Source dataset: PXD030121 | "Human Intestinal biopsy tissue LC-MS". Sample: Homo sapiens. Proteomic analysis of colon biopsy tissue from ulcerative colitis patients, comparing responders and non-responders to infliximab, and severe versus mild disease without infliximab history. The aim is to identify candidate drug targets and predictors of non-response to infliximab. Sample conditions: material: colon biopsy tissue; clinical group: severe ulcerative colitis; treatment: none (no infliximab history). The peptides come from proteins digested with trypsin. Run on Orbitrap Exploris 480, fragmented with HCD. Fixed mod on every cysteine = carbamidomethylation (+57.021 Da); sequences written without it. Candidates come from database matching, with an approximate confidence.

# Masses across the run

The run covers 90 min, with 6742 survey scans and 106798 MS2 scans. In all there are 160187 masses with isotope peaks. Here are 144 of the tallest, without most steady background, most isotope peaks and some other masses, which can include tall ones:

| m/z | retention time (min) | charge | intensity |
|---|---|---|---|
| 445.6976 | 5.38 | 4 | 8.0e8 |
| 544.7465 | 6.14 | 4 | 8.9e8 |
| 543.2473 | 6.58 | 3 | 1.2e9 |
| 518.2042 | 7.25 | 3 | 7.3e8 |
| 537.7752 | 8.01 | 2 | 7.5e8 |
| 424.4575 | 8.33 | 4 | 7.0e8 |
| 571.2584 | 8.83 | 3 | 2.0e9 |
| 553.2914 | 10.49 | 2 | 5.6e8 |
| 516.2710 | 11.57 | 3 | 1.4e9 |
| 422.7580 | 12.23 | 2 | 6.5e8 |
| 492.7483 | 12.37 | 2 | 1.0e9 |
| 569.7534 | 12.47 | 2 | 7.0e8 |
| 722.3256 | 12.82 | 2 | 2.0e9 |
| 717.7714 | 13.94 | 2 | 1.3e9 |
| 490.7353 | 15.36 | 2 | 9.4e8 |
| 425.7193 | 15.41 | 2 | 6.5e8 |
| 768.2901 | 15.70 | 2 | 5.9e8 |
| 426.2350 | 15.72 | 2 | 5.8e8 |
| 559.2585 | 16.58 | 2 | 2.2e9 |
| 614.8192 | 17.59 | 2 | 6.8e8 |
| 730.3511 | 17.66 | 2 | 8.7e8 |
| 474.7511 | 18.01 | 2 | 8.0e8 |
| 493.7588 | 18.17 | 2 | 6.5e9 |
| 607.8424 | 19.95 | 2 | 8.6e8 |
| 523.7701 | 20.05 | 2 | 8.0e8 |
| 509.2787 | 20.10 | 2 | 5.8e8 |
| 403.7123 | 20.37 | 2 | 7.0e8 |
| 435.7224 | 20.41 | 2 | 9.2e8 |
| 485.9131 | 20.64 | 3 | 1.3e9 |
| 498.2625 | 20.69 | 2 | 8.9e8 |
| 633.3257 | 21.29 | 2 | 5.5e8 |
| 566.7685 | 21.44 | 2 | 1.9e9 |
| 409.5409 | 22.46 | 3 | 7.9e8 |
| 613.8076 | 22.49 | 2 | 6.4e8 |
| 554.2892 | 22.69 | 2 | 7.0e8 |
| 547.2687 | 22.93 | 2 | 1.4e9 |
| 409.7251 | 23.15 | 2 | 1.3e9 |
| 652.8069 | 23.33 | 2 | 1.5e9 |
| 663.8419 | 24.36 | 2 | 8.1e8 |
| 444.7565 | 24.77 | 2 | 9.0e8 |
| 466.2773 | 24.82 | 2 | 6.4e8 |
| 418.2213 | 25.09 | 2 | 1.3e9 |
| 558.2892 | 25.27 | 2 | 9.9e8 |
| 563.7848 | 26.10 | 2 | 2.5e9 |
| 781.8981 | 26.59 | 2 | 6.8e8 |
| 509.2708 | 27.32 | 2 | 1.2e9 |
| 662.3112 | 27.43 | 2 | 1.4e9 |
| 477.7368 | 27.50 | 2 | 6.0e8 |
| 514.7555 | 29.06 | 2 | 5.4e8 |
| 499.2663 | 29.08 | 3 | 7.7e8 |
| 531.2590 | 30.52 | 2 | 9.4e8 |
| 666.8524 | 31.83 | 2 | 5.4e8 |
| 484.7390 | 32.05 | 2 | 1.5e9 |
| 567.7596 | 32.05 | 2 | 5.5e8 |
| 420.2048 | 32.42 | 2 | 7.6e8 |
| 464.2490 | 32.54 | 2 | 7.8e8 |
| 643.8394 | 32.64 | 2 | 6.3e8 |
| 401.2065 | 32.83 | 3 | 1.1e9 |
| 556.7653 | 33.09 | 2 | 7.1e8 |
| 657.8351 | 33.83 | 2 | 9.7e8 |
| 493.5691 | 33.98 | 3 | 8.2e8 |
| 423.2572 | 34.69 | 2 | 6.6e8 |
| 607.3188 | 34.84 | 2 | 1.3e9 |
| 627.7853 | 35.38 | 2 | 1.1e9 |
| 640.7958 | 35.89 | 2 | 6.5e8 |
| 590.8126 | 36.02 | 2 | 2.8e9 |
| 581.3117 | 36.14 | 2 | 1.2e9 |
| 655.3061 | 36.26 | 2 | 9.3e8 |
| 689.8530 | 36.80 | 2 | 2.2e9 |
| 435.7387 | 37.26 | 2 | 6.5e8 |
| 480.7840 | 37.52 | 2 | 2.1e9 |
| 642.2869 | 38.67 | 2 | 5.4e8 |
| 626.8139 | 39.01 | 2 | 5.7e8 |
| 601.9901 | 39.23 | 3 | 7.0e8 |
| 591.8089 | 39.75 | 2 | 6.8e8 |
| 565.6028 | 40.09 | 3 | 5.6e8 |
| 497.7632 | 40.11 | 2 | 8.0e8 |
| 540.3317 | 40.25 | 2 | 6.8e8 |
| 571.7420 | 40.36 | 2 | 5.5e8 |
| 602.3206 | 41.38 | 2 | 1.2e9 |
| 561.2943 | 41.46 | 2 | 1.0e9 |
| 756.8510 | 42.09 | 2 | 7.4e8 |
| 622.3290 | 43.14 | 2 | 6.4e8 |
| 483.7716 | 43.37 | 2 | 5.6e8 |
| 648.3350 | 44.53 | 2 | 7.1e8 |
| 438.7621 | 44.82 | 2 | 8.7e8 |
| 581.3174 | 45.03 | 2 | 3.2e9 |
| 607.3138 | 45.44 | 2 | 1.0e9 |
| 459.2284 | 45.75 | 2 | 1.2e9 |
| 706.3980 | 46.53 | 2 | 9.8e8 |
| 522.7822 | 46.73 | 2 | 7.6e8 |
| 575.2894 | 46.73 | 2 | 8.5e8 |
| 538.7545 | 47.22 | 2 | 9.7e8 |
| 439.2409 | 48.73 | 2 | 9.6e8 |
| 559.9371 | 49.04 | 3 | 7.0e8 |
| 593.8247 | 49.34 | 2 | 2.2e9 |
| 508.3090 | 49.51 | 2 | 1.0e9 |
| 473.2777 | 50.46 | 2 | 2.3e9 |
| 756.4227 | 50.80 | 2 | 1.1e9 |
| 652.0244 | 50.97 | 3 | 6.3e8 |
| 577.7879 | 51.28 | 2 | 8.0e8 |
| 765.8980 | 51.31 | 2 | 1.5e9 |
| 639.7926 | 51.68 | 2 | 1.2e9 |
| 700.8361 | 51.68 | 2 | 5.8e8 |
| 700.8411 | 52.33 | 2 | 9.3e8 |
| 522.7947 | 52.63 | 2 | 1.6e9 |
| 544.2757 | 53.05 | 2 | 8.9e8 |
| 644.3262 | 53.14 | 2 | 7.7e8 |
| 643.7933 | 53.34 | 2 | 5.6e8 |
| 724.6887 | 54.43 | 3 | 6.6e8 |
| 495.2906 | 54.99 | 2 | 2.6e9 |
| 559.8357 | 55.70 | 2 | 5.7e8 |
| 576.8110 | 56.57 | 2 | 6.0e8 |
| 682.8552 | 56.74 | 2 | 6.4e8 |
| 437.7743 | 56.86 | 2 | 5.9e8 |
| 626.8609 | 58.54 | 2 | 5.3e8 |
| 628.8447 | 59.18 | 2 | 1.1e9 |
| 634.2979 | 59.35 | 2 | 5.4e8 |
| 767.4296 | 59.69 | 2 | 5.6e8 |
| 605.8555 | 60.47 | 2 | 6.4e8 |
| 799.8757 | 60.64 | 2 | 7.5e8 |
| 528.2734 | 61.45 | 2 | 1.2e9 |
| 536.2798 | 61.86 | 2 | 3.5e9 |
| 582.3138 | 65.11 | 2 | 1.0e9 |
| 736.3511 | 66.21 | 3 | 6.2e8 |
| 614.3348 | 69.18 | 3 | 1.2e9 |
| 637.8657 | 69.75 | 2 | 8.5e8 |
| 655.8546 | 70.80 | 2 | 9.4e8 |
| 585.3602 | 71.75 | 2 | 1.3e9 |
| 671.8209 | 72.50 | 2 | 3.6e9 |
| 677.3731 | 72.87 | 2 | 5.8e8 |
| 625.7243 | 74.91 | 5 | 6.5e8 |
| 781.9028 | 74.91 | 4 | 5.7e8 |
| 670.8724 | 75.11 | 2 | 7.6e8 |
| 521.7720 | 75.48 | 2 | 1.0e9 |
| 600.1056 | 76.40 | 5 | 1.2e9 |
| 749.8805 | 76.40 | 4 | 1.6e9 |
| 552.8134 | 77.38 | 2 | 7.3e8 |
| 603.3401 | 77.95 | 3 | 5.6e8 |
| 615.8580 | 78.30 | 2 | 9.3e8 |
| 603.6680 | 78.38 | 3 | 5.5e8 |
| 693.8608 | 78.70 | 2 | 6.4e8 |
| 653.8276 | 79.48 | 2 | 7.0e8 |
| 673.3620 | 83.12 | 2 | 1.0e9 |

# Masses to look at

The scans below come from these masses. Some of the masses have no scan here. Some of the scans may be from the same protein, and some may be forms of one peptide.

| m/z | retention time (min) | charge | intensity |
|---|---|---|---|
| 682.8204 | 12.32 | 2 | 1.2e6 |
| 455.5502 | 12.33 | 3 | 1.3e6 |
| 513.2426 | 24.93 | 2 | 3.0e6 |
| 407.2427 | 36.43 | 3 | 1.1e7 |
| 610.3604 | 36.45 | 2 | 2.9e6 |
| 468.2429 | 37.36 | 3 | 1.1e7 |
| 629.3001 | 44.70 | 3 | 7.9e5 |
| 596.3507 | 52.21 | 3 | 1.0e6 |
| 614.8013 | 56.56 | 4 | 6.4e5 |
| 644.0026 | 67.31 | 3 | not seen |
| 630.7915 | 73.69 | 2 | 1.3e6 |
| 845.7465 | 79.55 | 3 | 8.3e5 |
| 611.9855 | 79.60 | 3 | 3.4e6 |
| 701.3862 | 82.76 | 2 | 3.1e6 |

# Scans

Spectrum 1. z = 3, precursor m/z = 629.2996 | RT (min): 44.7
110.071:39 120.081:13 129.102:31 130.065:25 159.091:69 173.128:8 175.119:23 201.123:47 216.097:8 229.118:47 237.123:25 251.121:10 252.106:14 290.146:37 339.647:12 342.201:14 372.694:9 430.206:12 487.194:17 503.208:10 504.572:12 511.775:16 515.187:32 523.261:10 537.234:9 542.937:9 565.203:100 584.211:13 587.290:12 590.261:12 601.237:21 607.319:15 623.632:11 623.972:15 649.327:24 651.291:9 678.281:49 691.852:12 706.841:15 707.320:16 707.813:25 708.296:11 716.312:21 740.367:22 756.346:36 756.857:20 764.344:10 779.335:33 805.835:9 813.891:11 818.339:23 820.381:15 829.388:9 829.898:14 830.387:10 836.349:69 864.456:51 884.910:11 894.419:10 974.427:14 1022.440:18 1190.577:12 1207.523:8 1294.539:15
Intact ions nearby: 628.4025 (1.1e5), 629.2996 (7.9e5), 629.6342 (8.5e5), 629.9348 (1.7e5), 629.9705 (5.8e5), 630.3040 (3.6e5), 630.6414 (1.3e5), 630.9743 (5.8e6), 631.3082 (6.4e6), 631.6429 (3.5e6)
Likeliest peptide: VEILHSGQWGTICDDR [high, 99%]
Protein: Macrophage scavenger receptor types I and II (MSR1, P21757)
Peak identities:
ion	m/z
y4	565.203
y7	836.349
Imm-W	159.091
b8	864.456
y5	678.281
a2	201.123
b2	229.118
Imm-H	110.071
y2	290.146
y6	779.335
y7-H2O	818.339
y1	175.119
y12++	716.312
y8	1022.440
precursor-NH3+++ 13C	623.972
y11	1294.539
y14-H2O++	820.381
b3	342.201
b11-H2O	1190.577
y5++	339.647
precursor-NH3+++	623.632
y15-H2O++	884.910
y13-NH3++	764.344
y8-NH3++	503.208
y14++	829.388
y10	1207.523

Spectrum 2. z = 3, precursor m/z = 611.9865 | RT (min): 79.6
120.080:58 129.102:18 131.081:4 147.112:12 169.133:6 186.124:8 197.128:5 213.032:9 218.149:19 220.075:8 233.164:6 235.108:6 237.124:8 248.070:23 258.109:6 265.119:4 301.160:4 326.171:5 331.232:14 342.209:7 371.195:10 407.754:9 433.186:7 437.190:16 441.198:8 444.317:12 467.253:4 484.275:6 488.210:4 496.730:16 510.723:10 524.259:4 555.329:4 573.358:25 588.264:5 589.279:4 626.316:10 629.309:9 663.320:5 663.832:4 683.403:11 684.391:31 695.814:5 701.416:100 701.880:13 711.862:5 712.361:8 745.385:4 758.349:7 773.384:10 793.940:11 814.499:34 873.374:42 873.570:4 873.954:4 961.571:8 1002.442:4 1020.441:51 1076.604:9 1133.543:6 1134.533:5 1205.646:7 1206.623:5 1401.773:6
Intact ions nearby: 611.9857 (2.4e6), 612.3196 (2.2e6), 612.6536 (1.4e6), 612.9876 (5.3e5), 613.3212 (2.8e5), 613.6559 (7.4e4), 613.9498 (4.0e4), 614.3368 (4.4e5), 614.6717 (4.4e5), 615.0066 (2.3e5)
Likeliest peptide: SCGKPVEDFIQELLAK [high, 99%]
Protein: Protein phosphatase 1 regulatory subunit 14A (PPP1R14A, Q96A00)
Peak identities:
ion	m/z
y6	701.416
Imm-F	120.080
b9	1020.441
b8	873.374
y7	814.499
y6-NH3	684.391
y5	573.358
b2	248.070
y2	218.149
y1-H2O	129.102
b8++	437.190
y3	331.232
y4	444.317
y1	147.112
y6-H2O	683.403
y14++	793.940
b9++	510.723
b6	629.309
y7++	407.754
y9	1076.604
internal GK	186.124
internal PVED	441.198
a2	220.075
y8	961.571
y6-H2O++	342.209
y10	1205.646
b7	758.349
b4	433.186
internal IQEL	484.275
internal QE	258.109
y12	1401.773
internal PV-CO	169.133
internal PVEDF	588.264
internal PV	197.128
internal PVE	326.171
b12++	695.814
b9-H2O	1002.442
y15++	873.954

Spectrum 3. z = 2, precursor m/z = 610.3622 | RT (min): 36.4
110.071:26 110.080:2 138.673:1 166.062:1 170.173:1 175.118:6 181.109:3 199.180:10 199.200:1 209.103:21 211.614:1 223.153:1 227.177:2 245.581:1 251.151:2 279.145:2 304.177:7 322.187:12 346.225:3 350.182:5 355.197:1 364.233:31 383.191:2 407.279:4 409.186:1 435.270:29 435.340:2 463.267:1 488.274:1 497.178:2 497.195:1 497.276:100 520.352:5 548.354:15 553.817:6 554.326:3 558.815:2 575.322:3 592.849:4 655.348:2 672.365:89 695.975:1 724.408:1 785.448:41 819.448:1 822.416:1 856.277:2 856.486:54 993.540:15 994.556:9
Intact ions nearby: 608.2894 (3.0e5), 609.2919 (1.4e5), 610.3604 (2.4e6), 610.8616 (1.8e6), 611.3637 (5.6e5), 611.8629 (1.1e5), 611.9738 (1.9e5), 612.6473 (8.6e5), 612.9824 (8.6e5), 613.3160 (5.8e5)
Likeliest peptide: LIHALPASLER [high, 99%]
Protein: fMet-Leu-Phe receptor (FPR1, P21462)
Peak identities:
ion	m/z
y9++	497.276
y6	672.365
y8	856.486
y7	785.448
b3	364.233
b4	435.270
Imm-H	110.071
internal HA	209.103
b5	548.354
y9	993.540
internal IHA	322.187
a2	199.180
y10++	553.817
y1	175.118
internal HA-CO	181.109
b3-H2O	346.225
internal IH	251.151
b2	227.177
internal IH-CO	223.153
y9-H2O++	488.274

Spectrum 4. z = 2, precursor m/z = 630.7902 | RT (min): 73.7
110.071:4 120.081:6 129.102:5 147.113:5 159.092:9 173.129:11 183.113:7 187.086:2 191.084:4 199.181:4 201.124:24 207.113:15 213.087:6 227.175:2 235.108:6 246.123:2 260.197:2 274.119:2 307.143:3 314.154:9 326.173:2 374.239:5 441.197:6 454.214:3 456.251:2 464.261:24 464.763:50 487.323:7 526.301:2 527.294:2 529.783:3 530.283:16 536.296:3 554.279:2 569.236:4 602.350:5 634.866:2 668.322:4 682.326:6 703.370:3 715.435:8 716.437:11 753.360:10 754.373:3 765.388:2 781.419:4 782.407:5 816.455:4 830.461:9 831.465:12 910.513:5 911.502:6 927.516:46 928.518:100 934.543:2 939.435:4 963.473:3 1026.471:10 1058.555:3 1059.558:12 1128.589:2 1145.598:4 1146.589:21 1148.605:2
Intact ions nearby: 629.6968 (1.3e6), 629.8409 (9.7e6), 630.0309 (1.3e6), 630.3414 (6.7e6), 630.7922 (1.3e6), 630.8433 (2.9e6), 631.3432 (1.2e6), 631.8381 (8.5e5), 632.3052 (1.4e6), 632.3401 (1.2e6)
Likeliest peptide: SFSWALDFCK [fairly high, 90%]
Protein: 3-galactosyl-N-acetylglucosaminide 4-alpha-L-fucosyltransferase FUT3 (FUT3, P21217)
Peak identities:
ion	m/z
a2	207.113
y6	753.360
y8	1026.471
Imm-W	159.092
Imm-F	120.081
b2	235.108
y5	682.326
y1	147.113
y1-H2O	129.102
y7	939.435
y4	569.236
y2	307.143
y3	454.214

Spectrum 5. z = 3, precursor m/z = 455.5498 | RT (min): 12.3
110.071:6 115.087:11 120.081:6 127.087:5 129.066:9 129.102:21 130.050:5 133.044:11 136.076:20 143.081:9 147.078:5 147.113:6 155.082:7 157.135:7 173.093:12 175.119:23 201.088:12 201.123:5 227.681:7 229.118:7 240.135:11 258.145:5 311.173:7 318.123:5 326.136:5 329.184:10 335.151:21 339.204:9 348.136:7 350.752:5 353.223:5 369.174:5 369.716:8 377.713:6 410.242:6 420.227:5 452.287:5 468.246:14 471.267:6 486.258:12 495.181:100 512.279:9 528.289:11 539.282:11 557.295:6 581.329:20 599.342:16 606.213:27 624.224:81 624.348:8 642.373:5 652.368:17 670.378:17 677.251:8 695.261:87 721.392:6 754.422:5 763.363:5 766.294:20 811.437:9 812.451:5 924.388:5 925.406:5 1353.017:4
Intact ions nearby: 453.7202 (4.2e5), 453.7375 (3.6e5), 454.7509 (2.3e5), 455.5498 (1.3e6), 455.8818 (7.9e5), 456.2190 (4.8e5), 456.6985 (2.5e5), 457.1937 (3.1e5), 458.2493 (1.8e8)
Likeliest peptide: EKVELAAECCR [high, 99%]
Protein: Rho guanine nucleotide exchange factor 1 (ARHGEF1, Q92888)
Peak identities:
ion	m/z
y3	495.181
y5	695.261
y4	624.224
y4-H2O	606.213
y1	175.119
y2	335.151
b5-H2O	581.329
y6	766.294
b6-H2O	652.368
b6	670.378
b5	599.342
b4-H2O	468.246
internal AE-CO	173.093
b4	486.258
internal AE	201.088
b2-H2O	240.135
Imm-C(cam)	133.044
internal AA-CO	115.087
internal AA	143.081
b3-H2O	339.204
y5-H2O	677.251
y5++	348.136
internal VE	229.118
internal VE-CO	201.123
b2	258.145
y2-NH3	318.123

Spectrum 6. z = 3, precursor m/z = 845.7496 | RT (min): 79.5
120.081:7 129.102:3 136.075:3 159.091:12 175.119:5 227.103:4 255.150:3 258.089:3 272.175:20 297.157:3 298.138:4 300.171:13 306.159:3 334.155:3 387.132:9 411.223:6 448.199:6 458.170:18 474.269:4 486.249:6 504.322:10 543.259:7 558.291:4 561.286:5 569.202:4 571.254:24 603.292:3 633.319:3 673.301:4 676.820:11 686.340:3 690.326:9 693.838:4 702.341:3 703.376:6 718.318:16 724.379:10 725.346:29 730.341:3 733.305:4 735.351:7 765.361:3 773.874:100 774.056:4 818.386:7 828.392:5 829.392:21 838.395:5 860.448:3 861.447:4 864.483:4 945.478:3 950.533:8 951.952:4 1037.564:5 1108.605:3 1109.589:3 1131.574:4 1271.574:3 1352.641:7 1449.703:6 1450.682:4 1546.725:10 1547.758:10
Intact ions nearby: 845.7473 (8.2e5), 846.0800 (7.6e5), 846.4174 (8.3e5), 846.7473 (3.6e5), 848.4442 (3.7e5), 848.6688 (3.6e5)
Likeliest peptide: WIWFNLEPPPNCQHLEALDR [fairly high, 90%]
Protein: 3-galactosyl-N-acetylglucosaminide 4-alpha-L-fucosyltransferase FUT3 (FUT3, P21217)
Peak identities:
ion	m/z
y13++	773.874
y12++	725.346
y14-H2O++	829.392
a2	272.175
b2	300.171
Imm-W	159.091
y11++	676.820
y13	1546.725
y11	1352.641
Imm-F	120.081
b3	486.249
internal WFN	448.199
y12	1449.703
y14++	838.395
y1	175.119
internal IWFN	561.286
internal EP	227.103
y4	474.269
y16++	951.952
b6 13C	861.447
b6	860.448
internal WF-CO	306.159
b5-NH3	730.341
b4	633.319
internal WF	334.155
y13-NH3++	765.361

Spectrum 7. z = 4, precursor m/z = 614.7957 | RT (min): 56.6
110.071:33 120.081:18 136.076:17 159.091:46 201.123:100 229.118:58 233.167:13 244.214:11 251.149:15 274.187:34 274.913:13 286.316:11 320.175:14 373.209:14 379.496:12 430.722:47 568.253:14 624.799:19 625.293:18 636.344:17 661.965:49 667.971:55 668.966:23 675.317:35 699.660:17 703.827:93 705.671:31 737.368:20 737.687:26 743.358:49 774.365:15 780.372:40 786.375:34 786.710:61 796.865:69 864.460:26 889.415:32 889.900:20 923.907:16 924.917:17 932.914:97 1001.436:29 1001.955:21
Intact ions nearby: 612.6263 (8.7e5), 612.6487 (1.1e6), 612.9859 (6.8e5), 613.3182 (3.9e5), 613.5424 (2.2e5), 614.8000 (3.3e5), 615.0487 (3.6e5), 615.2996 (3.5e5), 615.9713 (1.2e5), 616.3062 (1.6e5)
Compared with scan 1, the neutral mass is about 570.28 Da heavier. The peaks in common include that scan's b2 and b8. Moved by the same mass, divided by the ion's charge: that scan's y5++ to 624.799 (y9++ here).
Likeliest peptide: VEILHSGQWGTICDDRWEVR [high, 99%]
Protein: Macrophage scavenger receptor types I and II (MSR1, P21757)
Peak identities:
ion	m/z
a2	201.123
y15++	932.914
y11++	703.827
y12++	796.865
y19+++ 13C	786.710
b2	229.118
y16+++	667.971
y18+++	743.358
y6++	430.722
Imm-W	159.091
y10++	675.317
y2	274.187
y19+++	786.375
Imm-H	110.071
y14++	889.415
y17+++	705.671
b8	864.460
y9++	624.799
y15-H2O++	923.907
internal LH	251.149
y5++	373.209
y8++	568.253

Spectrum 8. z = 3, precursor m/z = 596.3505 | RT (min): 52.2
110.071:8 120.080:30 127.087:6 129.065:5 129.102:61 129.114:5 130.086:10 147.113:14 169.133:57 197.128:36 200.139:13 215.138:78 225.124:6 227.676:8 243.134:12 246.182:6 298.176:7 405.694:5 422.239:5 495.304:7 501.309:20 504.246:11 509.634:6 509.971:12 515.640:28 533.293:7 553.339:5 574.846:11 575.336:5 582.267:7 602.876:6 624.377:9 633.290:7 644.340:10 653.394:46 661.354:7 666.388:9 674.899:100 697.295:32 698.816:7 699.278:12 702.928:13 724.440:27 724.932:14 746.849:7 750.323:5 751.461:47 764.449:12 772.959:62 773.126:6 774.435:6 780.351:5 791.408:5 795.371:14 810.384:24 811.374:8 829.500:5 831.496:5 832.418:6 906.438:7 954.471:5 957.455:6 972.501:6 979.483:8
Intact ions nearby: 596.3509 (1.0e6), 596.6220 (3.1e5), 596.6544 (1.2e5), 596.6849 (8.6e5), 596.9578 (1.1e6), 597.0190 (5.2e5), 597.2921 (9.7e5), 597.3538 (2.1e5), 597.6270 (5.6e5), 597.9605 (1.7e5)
Likeliest peptide: EIPVTVYRPTLTK[Carbamyl]VK [low, 60%]
Protein: Isoform 3 of Periostin (POSTN, Q15063-3), if the peptide is right
Peak identities:
ion	m/z
y11++	674.899
a2	215.138
y13++	772.959
y1-H2O	129.102
y13+++	515.640
y12++	724.440
y4-NH3	501.309
y1	147.113
y13-NH3++	764.449
b2	243.134
y9++	574.846
y1-NH3	130.086
y11-NH3++	666.388
y10++	624.377
internal PVT	298.176
y2	246.182
b2-H2O	225.124
Imm-R	129.114
y14+++	553.339
y7	829.500

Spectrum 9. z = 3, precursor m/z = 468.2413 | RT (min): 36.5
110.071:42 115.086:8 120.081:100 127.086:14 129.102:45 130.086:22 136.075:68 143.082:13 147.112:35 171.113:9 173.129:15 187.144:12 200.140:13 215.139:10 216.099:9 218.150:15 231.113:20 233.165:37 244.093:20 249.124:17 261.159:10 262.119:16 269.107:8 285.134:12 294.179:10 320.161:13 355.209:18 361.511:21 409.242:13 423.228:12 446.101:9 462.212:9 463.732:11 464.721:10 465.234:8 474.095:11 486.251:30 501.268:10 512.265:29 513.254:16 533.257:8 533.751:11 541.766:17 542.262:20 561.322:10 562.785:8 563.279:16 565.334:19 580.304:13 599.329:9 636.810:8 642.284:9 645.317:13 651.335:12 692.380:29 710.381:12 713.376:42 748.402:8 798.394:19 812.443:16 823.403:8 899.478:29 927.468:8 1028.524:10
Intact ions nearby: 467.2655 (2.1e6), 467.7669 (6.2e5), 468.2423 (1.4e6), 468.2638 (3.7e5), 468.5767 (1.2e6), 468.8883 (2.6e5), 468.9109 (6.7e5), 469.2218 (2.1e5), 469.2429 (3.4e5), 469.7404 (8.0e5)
Likeliest peptide: IFNESVNIMHAK [high, 99%]
Protein: Cytochrome P450 4F2 (CYP4F2, P78329) (or a close relative)
Peak identities:
ion	m/z
Imm-F	120.081
y1-H2O	129.102
y6	713.376
Imm-H	110.071
a2	233.165
y1	147.112
y4	486.251
y8	899.478
y1-NH3	130.086
y3	355.209
y7	812.443
y2	218.150
y2-H2O	200.140
y11++	645.317
y9	1028.524
b2	261.159
y5	599.329
y11-NH3++	636.810
y10-H2O++	562.785

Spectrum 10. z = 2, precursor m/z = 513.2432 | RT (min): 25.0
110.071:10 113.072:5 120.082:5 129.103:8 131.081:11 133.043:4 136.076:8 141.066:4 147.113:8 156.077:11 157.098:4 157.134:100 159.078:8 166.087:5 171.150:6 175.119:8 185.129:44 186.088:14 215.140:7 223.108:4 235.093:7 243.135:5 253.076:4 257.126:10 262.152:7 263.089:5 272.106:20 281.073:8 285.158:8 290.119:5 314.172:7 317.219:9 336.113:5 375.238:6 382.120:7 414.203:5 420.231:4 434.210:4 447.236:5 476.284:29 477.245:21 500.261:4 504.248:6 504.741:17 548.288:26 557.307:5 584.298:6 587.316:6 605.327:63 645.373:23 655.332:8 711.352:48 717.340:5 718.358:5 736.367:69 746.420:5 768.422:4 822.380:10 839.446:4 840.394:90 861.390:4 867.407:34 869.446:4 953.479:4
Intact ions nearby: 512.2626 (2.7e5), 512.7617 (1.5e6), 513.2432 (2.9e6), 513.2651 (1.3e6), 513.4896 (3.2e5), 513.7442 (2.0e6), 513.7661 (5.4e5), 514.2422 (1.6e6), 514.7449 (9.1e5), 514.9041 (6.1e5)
Likeliest peptide: GTMMETLSR [high, 99%]
Protein: 3-galactosyl-N-acetylglucosaminide 4-alpha-L-fucosyltransferase FUT3 (FUT3, P21217) (or a close relative)
Peak identities:
ion	m/z
y6	736.367
y5	605.327
y7	867.407
y4	476.284
b3-H2O	272.106
a2	131.081
b2	159.078
y1	175.119
y2	262.152
y3	375.238
y5-H2O	587.316
y6-H2O	718.358
b3	290.119
b2-H2O	141.066
y7++	434.210
Further peaks fit a co-eluting peptide: ALEYACGIK (2+), giving y1 147.113, b2 185.129, b3 314.172, y3 317.219, y5 548.288, y6 711.352, y7 840.394, y8 953.479

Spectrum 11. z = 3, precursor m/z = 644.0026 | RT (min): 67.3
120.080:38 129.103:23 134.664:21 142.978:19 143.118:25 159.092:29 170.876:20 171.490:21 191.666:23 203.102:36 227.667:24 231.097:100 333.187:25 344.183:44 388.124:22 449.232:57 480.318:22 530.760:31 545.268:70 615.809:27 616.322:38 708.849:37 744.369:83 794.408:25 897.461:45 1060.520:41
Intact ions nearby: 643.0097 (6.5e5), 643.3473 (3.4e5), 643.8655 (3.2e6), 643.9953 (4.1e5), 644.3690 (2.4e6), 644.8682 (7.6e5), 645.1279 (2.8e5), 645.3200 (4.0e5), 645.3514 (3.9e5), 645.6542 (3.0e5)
Likeliest peptide: TELVAWAVSNWKPDSAR [high, 99%]
Protein: 3-galactosyl-N-acetylglucosaminide 4-alpha-L-fucosyltransferase FUT3 (FUT3, P21217) (or a close relative)
Peak identities:
ion	m/z
b2	231.097
y13++	744.369
y5	545.268
b3	344.183
y9	1060.520
y12++	708.849
a2	203.102
y9++	530.760
Imm-W	159.092
y11++	615.809
y3	333.187

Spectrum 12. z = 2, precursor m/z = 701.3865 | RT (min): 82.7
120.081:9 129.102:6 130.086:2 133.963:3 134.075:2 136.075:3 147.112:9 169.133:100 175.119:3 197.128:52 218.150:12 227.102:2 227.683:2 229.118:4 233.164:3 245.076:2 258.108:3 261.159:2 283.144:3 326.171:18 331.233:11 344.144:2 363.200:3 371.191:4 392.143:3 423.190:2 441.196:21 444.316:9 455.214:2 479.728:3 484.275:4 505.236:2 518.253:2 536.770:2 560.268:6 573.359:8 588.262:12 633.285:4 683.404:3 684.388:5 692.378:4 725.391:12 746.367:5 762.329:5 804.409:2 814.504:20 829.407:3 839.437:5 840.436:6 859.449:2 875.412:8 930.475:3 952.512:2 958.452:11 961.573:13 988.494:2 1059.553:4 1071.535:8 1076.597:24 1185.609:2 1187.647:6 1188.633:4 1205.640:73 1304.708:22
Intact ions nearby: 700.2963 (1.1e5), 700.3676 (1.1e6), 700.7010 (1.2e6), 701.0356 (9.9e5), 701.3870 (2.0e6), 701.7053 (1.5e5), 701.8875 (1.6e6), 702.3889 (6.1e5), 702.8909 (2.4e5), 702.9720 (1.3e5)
Relative to scan 2, this peptide measures about 432.18 Da lighter. Recurring here: scan 2's y2, y3, y4, y5, y7, y8, y9 and y10. Shifted by that mass: that scan's b6 to 197.128 (b2 here), b7 to 326.171 (b3 here), b8 to 441.196 (b4 here), b9 to 588.262 (b5 here).
Likeliest peptide: PVEDFIQELLAK [high, 99%]
Protein: Protein phosphatase 1 regulatory subunit 14A (PPP1R14A, Q96A00)
Peak identities:
ion	m/z
a2	169.133
y10	1205.640
b2	197.128
y9	1076.597
y11	1304.708
b4	441.196
y7	814.504
b3	326.171
y8	961.573
b5	588.262
y2	218.150
b8	958.452
y3	331.233
Imm-F	120.081
y4	444.316
y1	147.112
y5	573.359
b9	1071.535
a5	560.268
y1-H2O	129.102
y6-NH3	684.388
internal IQEL	484.275
precursor-H2O++	692.378
internal IQE	371.191
internal VE	229.118
internal QE	258.108
internal EDF	392.143
internal FI-CO	233.164
b7	829.407
y6-H2O	683.404
y1-NH3	130.086
internal ED	245.076
internal FI	261.159
internal VED	344.144
b4-H2O	423.190

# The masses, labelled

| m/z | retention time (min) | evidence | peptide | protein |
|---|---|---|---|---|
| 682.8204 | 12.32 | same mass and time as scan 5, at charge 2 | EKVELAAECCR | ARHGEF1 |
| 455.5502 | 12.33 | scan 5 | EKVELAAECCR | ARHGEF1 |
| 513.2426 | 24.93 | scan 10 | GTMMETLSR | FUT3 (or a close relative) |
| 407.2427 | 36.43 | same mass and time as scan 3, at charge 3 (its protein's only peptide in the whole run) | LIHALPASLER | FPR1 (rests on one peptide) |
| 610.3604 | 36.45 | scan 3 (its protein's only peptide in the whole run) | LIHALPASLER | FPR1 (rests on one peptide) |
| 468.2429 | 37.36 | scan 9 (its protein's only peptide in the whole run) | IFNESVNIMHAK | CYP4F2 (or a close relative) (rests on one peptide) |
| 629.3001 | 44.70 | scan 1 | VEILHSGQWGTICDDR | MSR1 |
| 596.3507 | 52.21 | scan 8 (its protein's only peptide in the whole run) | EIPVTVYRPTLTK[Carbamyl]VK (uncertain) | POSTN, if the peptide is right (rests on one peptide) |
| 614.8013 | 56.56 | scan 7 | VEILHSGQWGTICDDRWEVR | MSR1 |
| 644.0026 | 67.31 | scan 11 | TELVAWAVSNWKPDSAR | FUT3 (or a close relative) |
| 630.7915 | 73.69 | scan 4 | SFSWALDFCK | FUT3 |
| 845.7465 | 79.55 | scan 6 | WIWFNLEPPPNCQHLEALDR | FUT3 |
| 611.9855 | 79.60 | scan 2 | SCGKPVEDFIQELLAK | PPP1R14A |
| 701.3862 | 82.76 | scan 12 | PVEDFIQELLAK | PPP1R14A |

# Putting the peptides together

- Scans 1 and 7: 2 peptides of Macrophage scavenger receptor types I and II (MSR1, P21757). These scans cover residues 363-382 of its 451 residues.
- Scans 2 and 12: 2 peptides of Protein phosphatase 1 regulatory subunit 14A (PPP1R14A, Q96A00). These scans cover residues 99-114 of its 147 residues.
- Scans 4, 6, 10 and 11: 4 peptides of 3-galactosyl-N-acetylglucosaminide 4-alpha-L-fucosyltransferase FUT3 (FUT3, P21217). These scans cover residues 132-151, 190-206, 232-240 and 330-339 of its 361 residues. 2 of the peptides could also come from a close relative.